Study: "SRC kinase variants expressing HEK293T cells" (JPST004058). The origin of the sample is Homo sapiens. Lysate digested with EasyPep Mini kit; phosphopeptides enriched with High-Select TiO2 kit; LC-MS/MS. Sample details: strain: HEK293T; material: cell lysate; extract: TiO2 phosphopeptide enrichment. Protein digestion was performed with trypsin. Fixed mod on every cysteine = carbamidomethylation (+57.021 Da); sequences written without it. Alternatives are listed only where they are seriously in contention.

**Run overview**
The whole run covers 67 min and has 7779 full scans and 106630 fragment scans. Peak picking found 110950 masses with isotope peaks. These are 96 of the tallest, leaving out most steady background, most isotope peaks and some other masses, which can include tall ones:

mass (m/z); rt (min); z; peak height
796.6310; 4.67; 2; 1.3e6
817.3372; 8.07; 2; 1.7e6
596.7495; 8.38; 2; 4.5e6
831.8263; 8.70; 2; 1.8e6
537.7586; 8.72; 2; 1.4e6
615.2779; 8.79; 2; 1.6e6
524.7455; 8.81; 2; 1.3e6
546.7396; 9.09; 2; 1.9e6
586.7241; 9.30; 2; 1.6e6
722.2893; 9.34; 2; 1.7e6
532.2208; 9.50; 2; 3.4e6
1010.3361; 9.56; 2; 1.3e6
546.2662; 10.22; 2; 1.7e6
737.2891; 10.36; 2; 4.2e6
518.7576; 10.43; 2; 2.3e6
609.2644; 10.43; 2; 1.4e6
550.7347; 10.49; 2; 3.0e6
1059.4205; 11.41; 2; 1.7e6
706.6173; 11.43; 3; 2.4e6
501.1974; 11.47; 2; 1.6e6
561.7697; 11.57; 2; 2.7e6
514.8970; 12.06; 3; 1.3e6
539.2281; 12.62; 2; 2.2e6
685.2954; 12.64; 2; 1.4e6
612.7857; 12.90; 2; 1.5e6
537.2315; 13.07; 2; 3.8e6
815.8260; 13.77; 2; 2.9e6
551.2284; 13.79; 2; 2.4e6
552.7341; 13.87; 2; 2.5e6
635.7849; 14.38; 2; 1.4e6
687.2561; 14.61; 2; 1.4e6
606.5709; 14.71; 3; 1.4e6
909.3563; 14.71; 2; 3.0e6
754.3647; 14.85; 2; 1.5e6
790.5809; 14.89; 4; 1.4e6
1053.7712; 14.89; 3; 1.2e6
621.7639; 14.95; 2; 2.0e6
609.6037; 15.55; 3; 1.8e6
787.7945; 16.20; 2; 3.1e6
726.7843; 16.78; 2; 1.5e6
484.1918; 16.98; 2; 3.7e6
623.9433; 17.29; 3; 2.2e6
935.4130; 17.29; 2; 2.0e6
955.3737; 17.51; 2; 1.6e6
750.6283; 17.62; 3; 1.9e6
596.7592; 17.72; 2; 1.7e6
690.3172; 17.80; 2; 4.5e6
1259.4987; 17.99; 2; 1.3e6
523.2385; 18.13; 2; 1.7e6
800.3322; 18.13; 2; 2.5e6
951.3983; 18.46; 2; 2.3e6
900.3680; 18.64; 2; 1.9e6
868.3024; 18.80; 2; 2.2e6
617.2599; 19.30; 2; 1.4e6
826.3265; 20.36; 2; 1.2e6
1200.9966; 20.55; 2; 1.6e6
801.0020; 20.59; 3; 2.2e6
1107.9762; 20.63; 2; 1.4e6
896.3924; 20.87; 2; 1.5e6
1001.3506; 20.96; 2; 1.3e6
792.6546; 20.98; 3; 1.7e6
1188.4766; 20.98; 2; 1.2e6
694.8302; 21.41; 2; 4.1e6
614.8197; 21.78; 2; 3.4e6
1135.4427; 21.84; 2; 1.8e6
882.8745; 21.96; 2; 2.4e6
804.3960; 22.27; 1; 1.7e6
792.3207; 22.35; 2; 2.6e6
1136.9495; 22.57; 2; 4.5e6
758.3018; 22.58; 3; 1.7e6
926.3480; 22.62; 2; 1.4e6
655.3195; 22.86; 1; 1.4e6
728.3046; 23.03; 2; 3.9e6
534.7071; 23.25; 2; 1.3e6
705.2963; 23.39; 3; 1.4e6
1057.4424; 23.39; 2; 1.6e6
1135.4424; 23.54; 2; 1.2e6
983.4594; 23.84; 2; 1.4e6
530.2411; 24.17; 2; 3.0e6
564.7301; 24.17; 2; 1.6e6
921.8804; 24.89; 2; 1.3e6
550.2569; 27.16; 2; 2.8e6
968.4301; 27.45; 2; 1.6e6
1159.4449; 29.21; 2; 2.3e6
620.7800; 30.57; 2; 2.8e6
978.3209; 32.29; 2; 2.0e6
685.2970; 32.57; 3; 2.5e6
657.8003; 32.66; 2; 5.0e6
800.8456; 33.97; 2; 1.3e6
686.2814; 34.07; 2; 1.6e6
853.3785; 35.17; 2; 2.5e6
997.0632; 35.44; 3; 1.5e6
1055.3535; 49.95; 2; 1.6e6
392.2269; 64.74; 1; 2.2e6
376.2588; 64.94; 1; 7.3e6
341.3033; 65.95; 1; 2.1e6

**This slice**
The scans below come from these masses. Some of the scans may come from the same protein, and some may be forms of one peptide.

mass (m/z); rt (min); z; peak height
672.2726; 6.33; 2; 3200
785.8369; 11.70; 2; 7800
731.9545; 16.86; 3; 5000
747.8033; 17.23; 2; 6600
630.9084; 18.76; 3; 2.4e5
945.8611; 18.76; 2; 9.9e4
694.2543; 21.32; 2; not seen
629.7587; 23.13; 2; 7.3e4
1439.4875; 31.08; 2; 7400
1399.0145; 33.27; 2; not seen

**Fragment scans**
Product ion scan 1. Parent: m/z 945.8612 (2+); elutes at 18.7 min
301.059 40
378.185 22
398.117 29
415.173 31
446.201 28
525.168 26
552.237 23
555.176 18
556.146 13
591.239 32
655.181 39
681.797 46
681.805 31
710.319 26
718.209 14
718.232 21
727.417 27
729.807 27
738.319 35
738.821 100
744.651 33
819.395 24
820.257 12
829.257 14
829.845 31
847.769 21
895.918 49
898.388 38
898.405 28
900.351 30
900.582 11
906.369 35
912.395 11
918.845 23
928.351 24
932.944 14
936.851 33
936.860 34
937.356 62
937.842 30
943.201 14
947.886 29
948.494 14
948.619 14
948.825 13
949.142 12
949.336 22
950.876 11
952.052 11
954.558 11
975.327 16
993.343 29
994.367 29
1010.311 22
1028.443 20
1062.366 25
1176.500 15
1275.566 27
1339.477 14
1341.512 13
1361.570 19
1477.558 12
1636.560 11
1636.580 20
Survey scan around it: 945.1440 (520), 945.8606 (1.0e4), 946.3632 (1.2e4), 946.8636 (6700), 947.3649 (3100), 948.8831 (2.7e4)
ID: Y[Phospho]GDGGSTFQSTTGHCVH
ID confidence: 98%
Other candidates: none
Peak annotations:
| m/z | ion |
|---|---|
| 301.06 | b2 |
| 415.17 | y3 |
| 552.24 | y4 |
| 718.21 | b7 |
| 729.81 | y14-NH3(2+) |
| 738.32 | y14(2+) |
| 898.39 | y8 |
| 936.85 | precursor-H2O(2+) |
| 937.36 | precursor-NH3(2+) |
| 975.33 | b9-H2O |
| 993.34 | b9 |
| 1062.37 | b10-H2O |
| 1339.48 | b13 |
| 1361.57 | y12 |
| 1636.58 | b15 |

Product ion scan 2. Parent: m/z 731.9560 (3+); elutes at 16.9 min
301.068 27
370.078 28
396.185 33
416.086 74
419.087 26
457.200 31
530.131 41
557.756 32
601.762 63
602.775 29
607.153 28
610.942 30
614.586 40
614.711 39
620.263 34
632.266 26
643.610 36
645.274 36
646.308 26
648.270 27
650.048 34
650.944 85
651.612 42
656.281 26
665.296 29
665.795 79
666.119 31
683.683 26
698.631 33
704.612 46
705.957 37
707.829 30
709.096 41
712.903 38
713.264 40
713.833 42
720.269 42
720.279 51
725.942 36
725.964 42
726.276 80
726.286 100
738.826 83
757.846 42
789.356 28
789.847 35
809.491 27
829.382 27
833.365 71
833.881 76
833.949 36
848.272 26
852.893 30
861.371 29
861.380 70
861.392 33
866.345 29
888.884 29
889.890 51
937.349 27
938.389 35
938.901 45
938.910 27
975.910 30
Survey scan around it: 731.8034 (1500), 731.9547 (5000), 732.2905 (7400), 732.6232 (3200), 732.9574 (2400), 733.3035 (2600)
ID: Y[Phospho]GDGGSTFQSTTGHCVHM[Oxidation]R
ID confidence: 90%
Other candidates: none
Peak annotations:
| m/z | ion |
|---|---|
| 416.09 | b3 |
| 530.13 | b5 |
| 557.76 | y9(2+) |
| 650.94 | y18(3+) |
| 656.28 | y11-H2O(2+) |
| 665.30 | y11(2+) |
| 725.94 | precursor-H2O(3+) |
| 726.28 | precursor-NH3(3+) |
| 738.83 | y12(2+) |
| 789.36 | y13(2+) |
| 829.38 | y15-CH4SO(2+) |
| 861.38 | y15(2+) |
| 889.89 | y16(2+) |
| 938.39 | y17-H2O(2+) |
| 938.90 | y17-NH3(2+) |
| 975.91 | y18(2+) |

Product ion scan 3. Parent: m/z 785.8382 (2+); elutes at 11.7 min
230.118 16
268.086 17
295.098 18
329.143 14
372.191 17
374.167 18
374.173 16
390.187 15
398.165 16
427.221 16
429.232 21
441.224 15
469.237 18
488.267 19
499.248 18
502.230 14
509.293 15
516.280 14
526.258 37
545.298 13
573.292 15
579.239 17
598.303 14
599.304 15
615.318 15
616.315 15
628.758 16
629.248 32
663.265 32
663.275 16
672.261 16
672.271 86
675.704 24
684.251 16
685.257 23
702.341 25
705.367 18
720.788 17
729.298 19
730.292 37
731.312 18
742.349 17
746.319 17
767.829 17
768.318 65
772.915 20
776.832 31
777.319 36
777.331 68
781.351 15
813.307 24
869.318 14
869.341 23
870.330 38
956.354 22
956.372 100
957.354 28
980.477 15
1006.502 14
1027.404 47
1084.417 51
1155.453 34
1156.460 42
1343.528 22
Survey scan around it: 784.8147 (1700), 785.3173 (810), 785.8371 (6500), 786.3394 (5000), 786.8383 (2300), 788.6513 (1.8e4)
ID: LNSTAGASGGAY[Phospho]EHR
ID confidence: 99%
Other candidates: none
Peak annotations:
| m/z | ion |
|---|---|
| 374.17 | int NSTA |
| 441.22 | y3 |
| 469.24 | b5-H2O |
| 526.26 | b6-H2O |
| 615.32 | b7 |
| 628.76 | y12(2+) |
| 663.27 | y13-H2O(2+) |
| 672.27 | y13(2+) |
| 684.25 | y4 |
| 702.34 | b8 |
| 720.79 | y14-NH3(2+) |
| 729.30 | y14(2+) |
| 742.35 | b9-NH3 |
| 776.83 | precursor-H2O(2+) |
| 777.32 | precursor-NH3(2+) |
| 869.34 | y7 |
| 956.35 | y8 |
| 1027.40 | y9 |
| 1084.42 | y10 |
| 1155.45 | y11 |
| 1156.46 | y11 iso1 |
| 1343.53 | y13 |

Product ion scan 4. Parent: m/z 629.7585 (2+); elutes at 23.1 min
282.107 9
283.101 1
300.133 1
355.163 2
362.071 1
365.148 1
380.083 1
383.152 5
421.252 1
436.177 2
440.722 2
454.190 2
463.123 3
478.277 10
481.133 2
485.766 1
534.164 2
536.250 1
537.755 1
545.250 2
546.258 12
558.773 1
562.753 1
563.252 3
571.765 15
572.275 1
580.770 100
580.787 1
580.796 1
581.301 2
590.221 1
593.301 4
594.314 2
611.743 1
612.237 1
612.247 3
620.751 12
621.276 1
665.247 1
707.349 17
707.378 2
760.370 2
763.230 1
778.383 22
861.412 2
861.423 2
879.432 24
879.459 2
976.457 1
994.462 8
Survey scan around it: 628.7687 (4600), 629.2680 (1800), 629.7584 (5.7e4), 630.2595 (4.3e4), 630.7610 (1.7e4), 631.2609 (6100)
ID: S[Phospho]PDTANDGFVR
ID confidence: 99%
Other candidates: none
Peak annotations:
| m/z | ion |
|---|---|
| 282.11 | b3-H3PO4 |
| 362.07 | b3-H2O |
| 380.08 | b3 |
| 383.15 | b4-H3PO4 |
| 421.25 | y3 |
| 454.19 | b5-H3PO4 |
| 463.12 | b4-H2O |
| 478.28 | y4 |
| 481.13 | b4 |
| 534.16 | b5-H2O |
| 546.26 | y10(2+) |
| 580.77 | precursor-H3PO4(2+) |
| 593.30 | y5 |
| 620.75 | precursor-H2O(2+) |
| 707.35 | y6 |
| 760.37 | y7-H2O |
| 763.23 | b7-H2O |
| 778.38 | y7 |
| 861.42 | y8-H2O |
| 879.43 | y8 |
| 976.46 | y9-H2O |
| 994.46 | y9 |

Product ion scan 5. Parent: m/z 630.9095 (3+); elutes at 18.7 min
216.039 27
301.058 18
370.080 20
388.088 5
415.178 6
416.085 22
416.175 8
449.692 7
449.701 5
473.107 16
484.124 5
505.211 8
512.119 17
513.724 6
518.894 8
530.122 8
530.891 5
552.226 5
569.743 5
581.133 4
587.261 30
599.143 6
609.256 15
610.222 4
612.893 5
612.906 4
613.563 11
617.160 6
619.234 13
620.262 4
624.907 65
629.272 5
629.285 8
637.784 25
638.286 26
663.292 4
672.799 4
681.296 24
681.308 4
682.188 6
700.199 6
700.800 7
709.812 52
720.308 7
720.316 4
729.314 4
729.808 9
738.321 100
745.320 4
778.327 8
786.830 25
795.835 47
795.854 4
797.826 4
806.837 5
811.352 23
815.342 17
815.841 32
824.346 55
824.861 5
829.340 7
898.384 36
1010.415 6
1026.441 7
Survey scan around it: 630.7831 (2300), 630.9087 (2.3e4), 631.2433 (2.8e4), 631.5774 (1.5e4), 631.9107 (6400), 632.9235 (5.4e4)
The same neutral mass as scan 1, in a different charge state and at about the same time. The peaks in common include that scan's b2, y3, y8 and y14(2+).
ID: Y[Phospho]GDGGSTFQSTTGHCVH
ID confidence: 99%
Other candidates: none
Peak annotations:
| m/z | ion |
|---|---|
| 216.04 | a1 |
| 301.06 | b2 |
| 388.09 | a3 |
| 415.18 | y3 |
| 416.09 | b3 |
| 449.69 | y8(2+) |
| 473.11 | b4 |
| 505.21 | y9-NH3(2+) |
| 512.12 | b5-H2O |
| 513.72 | y9(2+) |
| 530.89 | y15(3+) |
| 587.26 | y10(2+) |
| 609.26 | y5 |
| 617.16 | b6 |
| 624.91 | precursor-H2O(3+) |
| 629.27 | y11-NH3(2+) |
| 637.78 | y11(2+) |
| 638.29 | y11(2+) iso1 |
| 681.30 | y12(2+) |
| 700.20 | b7-H2O |
| 700.80 | y13-H2O(2+) |
| 709.81 | y13(2+) |
| 729.31 | y14-H2O(2+) |
| 729.81 | y14-NH3(2+) |
| 738.32 | y14(2+) |
| 786.83 | y15-H2O(2+) |
| 795.84 | y15(2+) |
| 811.35 | y7 |
| 815.34 | y16-H2O(2+) |
| 815.84 | y16-H2O(2+) iso1 |
| 824.35 | y16(2+) |
| 898.38 | y8 |
| 1026.44 | y9 |

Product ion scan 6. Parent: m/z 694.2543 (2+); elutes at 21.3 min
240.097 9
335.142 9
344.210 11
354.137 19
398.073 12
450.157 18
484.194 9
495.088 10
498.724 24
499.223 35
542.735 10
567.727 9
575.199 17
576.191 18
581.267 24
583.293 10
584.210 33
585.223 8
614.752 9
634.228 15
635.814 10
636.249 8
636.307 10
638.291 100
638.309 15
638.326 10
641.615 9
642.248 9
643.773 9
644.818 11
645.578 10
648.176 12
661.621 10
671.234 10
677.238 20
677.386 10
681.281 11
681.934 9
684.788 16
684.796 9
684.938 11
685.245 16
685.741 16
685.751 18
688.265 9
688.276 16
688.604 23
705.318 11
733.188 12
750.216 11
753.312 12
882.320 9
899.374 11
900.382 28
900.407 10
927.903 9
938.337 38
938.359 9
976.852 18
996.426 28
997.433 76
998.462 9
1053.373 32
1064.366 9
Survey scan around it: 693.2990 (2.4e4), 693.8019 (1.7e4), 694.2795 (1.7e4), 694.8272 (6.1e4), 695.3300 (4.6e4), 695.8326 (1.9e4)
ID: GYNDGY[Phospho]GFGSDR
ID confidence: 75%
Other candidates: none
Peak annotations:
| m/z | ion |
|---|---|
| 450.16 | b4 |
| 575.20 | y10-H2O(2+) |
| 581.27 | y5 |
| 584.21 | y10(2+) |
| 638.29 | y6 |
| 685.25 | precursor-H2O(2+) |
| 685.74 | precursor-NH3(2+) |
| 685.75 | precursor-H2O(2+) iso1 |
| 733.19 | b6-NH3 |
| 750.22 | b6 |
| 938.34 | y8 |
| 1053.37 | y9 |

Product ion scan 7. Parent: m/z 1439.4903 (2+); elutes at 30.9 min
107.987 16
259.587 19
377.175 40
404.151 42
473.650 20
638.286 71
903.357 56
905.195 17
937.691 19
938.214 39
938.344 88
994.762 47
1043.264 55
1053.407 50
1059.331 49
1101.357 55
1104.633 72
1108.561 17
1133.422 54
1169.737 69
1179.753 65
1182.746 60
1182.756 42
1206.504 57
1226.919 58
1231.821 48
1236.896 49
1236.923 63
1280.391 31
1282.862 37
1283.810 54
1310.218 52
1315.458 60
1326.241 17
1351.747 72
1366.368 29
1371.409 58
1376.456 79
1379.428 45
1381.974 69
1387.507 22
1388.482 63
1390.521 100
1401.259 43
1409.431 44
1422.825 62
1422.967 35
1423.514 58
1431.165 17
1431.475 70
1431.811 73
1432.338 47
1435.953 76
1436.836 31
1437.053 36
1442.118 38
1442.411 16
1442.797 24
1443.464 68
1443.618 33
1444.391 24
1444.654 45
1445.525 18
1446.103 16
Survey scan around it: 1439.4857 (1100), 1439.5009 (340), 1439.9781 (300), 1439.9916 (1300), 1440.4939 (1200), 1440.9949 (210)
ID: GAYGGGYGGYDDY[Phospho]N[Deamidated]GYNDGY[Phospho]GFGSDR
ID confidence: 45%
Other candidates: GAYGGGYGGYDDY[Phospho]NGYNDGY[Phospho]GFGSDR as its M+1 isotope [15%]
Deamidation and a 13C precursor both add about 1 Da.
Peak annotations (top candidate):
| m/z | ion |
|---|---|
| 377.18 | y3 |
| 638.29 | y6 |
| 903.36 | b10 |
| 938.34 | y8 |
| 1133.42 | b12 |
| 1236.90 | y21(2+) |
| 1376.46 | b13 |
| 1387.51 | y12 |
| 1390.52 | precursor-H3PO4(2+) |

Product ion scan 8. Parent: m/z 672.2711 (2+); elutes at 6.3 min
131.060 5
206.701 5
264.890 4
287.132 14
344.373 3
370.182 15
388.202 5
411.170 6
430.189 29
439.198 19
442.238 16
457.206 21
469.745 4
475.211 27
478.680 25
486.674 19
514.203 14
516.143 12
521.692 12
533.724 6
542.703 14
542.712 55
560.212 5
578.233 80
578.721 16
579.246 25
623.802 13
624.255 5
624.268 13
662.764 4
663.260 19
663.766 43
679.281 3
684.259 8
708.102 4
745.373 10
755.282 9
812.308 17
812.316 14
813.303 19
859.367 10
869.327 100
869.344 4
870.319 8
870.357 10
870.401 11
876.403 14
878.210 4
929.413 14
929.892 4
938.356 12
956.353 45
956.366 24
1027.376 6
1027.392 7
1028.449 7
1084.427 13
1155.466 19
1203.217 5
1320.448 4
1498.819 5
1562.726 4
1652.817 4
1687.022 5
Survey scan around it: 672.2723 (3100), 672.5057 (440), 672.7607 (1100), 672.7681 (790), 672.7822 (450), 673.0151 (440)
Against scan 3, the neutral mass is about 227.13 Da lighter. Recurring here: that scan's y4, y7, y8, y9, y10 and y11. Shifted by that mass: scan 3's b8 to 475.21 (b6 here).
ID: STAGASGGAY[Phospho]EHR
ID confidence: 99%
Other candidates: none
Peak annotations:
| m/z | ion |
|---|---|
| 457.21 | b6-H2O |
| 475.21 | b6 |
| 478.68 | y8(2+) |
| 514.20 | y9(2+) |
| 542.71 | y10(2+) |
| 578.23 | y11(2+) |
| 663.26 | precursor-H2O(2+) |
| 663.77 | precursor-NH3(2+) |
| 684.26 | y4 |
| 755.28 | y5 |
| 812.31 | y6 |
| 869.33 | y7 |
| 938.36 | y8-H2O |
| 956.37 | y8 |
| 1027.39 | y9 |
| 1084.43 | y10 |
| 1155.47 | y11 |

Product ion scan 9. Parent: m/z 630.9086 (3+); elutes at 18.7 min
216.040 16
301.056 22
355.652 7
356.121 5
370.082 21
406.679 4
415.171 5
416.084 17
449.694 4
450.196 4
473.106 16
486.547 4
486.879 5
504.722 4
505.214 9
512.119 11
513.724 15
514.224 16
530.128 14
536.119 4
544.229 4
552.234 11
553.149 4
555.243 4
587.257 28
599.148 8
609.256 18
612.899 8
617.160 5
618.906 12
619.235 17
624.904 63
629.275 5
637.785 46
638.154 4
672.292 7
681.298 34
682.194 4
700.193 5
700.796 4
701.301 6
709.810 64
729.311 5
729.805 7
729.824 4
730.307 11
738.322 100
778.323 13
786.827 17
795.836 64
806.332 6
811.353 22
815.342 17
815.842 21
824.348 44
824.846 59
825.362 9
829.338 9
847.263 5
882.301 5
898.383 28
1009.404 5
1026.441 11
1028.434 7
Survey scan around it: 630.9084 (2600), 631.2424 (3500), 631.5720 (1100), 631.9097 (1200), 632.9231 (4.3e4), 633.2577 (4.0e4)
Same precursor as scan 5 and at about the same time. The peaks in common include that scan's y9(2+), y10(2+), y11(2+), y12(2+), y13(2+), y14(2+), y15(2+) and y16(2+).
ID: Y[Phospho]GDGGSTFQSTTGHCVH
ID confidence: 99%
Other candidates: none
Peak annotations:
| m/z | ion |
|---|---|
| 216.04 | a1 |
| 301.06 | b2 |
| 355.65 | y6(2+) |
| 415.17 | y3 |
| 416.08 | b3 |
| 449.69 | y8(2+) |
| 473.11 | b4 |
| 504.72 | y9-H2O(2+) |
| 505.21 | y9-NH3(2+) |
| 512.12 | b5-H2O |
| 513.72 | y9(2+) |
| 514.22 | y9(2+) iso1 |
| 530.13 | b5 |
| 552.23 | y4 |
| 587.26 | y10(2+) |
| 599.15 | b6-H2O |
| 609.26 | y5 |
| 617.16 | b6 |
| 624.90 | precursor-H2O(3+) |
| 629.28 | y11-NH3(2+) |
| 637.79 | y11(2+) |
| 672.29 | y12-H2O(2+) |
| 681.30 | y12(2+) |
| 700.19 | b7-H2O |
| 700.80 | y13-H2O(2+) |
| 701.30 | y13-NH3(2+) |
| 709.81 | y13(2+) |
| 729.31 | y14-H2O(2+) |
| 729.81 | y14-NH3(2+) |
| 730.31 | y14-NH3(2+) iso1 |
| 738.32 | y14(2+) |
| 786.83 | y15-H2O(2+) |
| 795.84 | y15(2+) |
| 811.35 | y7 |
| 815.34 | y16-H2O(2+) |
| 815.84 | y16-H2O(2+) iso1 |
| 824.35 | y16(2+) |
| 824.85 | y16(2+) iso1 |
| 847.26 | b8-H2O |
| 898.38 | y8 |
| 1026.44 | y9 |

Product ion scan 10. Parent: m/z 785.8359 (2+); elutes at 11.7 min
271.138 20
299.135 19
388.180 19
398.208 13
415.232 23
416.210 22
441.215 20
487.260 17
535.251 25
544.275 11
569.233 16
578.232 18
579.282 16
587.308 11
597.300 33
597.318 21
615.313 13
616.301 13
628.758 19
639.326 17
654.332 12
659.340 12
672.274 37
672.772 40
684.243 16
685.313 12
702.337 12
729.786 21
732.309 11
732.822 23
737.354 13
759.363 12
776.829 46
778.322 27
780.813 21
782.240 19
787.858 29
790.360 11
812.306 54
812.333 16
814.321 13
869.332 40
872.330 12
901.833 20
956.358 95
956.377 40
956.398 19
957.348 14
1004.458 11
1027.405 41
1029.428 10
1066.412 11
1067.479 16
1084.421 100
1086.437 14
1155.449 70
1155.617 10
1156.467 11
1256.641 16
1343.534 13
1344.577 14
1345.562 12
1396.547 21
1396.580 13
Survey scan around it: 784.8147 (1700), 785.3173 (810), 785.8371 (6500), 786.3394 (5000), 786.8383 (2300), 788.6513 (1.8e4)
Same precursor as scan 3 and at about the same time. The peaks in common include that scan's y7, y8, y9, y10, y11, y12(2+), y13 and y13(2+).
ID: LNSTAGASGGAY[Phospho]EHR
ID confidence: 99%
Other candidates: none
Peak annotations:
| m/z | ion |
|---|---|
| 398.21 | b4-H2O |
| 416.21 | b4 |
| 441.22 | y3 |
| 487.26 | b5 |
| 544.28 | b6 |
| 569.23 | y11-H2O(2+) |
| 578.23 | y11(2+) |
| 597.30 | b7-H2O |
| 615.31 | b7 |
| 628.76 | y12(2+) |
| 672.27 | y13(2+) |
| 672.77 | y13(2+) iso1 |
| 684.24 | y4 |
| 685.31 | b8-NH3 |
| 702.34 | b8 |
| 759.36 | b9 |
| 776.83 | precursor-H2O(2+) |
| 812.31 | y6 |
| 869.33 | y7 |
| 956.36 | y8 |
| 1027.41 | y9 |
| 1066.41 | y10-H2O |
| 1084.42 | y10 |
| 1155.45 | y11 |
| 1343.53 | y13 |
| 1396.55 | b14 |

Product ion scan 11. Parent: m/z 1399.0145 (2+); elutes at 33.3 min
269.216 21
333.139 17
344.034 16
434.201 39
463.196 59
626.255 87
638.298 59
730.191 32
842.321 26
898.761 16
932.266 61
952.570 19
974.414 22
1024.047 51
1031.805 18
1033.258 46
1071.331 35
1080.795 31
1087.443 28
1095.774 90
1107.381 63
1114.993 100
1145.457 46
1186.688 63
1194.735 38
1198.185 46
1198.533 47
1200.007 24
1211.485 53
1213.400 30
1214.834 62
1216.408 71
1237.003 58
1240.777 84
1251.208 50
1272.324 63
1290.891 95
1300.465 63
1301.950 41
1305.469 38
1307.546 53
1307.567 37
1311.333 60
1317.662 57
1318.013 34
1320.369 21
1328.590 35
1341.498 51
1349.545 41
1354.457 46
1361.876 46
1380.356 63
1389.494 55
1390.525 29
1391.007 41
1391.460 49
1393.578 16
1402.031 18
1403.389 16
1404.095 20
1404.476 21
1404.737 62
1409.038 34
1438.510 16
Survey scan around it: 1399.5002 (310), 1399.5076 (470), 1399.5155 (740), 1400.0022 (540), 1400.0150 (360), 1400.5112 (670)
ID: GAYGGGYGGY[Phospho]DDYNGYNDGYGFGSDR
ID confidence: 65%
Other candidates: GAYGGGYGGYDDY[Phospho]NGYNDGYGFGSDR [10%]; GAYGGGY[Phospho]GGYDDYNGYNDGYGFGSDR [10%]
Too few site-determining ions to place the modification firmly.
Peak annotations (top candidate):
| m/z | ion |
|---|---|
| 434.20 | y4 |
| 463.20 | b6 |
| 626.26 | b7 |
| 638.30 | y6 |
| 1087.44 | y10 |
| 1213.40 | b12 |
| 1216.41 | y22-NH3(2+) |
| 1307.55 | y12 |
| 1390.53 | precursor-NH3(2+) |

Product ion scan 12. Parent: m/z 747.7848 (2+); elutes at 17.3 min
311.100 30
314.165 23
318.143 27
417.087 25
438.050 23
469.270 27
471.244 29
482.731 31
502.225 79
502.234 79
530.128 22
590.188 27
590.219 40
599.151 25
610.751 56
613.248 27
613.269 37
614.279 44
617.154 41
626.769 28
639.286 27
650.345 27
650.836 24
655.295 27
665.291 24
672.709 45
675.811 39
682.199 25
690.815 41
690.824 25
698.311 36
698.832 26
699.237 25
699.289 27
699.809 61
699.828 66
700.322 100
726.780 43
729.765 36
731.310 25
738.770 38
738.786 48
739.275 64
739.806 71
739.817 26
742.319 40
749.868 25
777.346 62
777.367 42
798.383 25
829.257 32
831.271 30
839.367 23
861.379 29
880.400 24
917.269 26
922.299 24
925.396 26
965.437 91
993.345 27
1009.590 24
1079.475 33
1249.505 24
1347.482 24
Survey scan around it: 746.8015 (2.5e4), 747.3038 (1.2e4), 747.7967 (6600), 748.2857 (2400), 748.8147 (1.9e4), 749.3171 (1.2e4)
ID: Y[Phospho]GDGGSTFQSTTGH
ID confidence: 40%
Other candidates: none
Peak annotations:
| m/z | ion |
|---|---|
| 502.23 | y5 |
| 530.13 | b5 |
| 599.15 | b6-H2O |
| 613.25 | y6-NH3 |
| 617.15 | b6 |
| 738.77 | precursor-H2O(2+) |
| 739.28 | precursor-NH3(2+) |
| 777.35 | y7 |
| 861.38 | y8-NH3 |
| 965.44 | y9 |
| 993.35 | b9 |
| 1079.48 | y11 |

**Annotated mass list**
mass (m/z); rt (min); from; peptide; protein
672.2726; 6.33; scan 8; STAGASGGAY[Phospho]EHR; HNRNPH1
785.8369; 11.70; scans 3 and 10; LNSTAGASGGAY[Phospho]EHR; HNRNPH1
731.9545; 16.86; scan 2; Y[Phospho]GDGGSTFQSTTGHCVHM[Oxidation]R; HNRNPH1
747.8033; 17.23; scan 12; Y[Phospho]GDGGSTFQSTTGH (only a guess); HNRNPH1, if the peptide is right
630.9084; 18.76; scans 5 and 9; Y[Phospho]GDGGSTFQSTTGHCVH; HNRNPH1
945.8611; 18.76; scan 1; Y[Phospho]GDGGSTFQSTTGHCVH; HNRNPH1
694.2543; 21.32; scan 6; GYNDGY[Phospho]GFGSDR (uncertain); HNRNPH1 (or a close relative), if the peptide is right
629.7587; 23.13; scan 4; S[Phospho]PDTANDGFVR; HNRNPH1 (or a close relative)
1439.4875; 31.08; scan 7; GAYGGGYGGYDDY[Phospho]N[Deamidated]GYNDGY[Phospho]GFGSDR (only a guess); HNRNPH1, if the peptide is right
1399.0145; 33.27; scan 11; GAYGGGYGGY[Phospho]DDYNGYNDGYGFGSDR (site uncertain); HNRNPH1

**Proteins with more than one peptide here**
- Scans 1, 2, 3, 4, 5, 8, 9, 10 and 11: 6 peptides of Heterogeneous nuclear ribonucleoprotein H (HNRNPH1, P31943). These scans cover residues 104-114, 234-259, 276-294 and 361-375 of its 449 residues. 1 of the peptides could also come from a close relative. Scans 6, 7 and 12 may belong here too.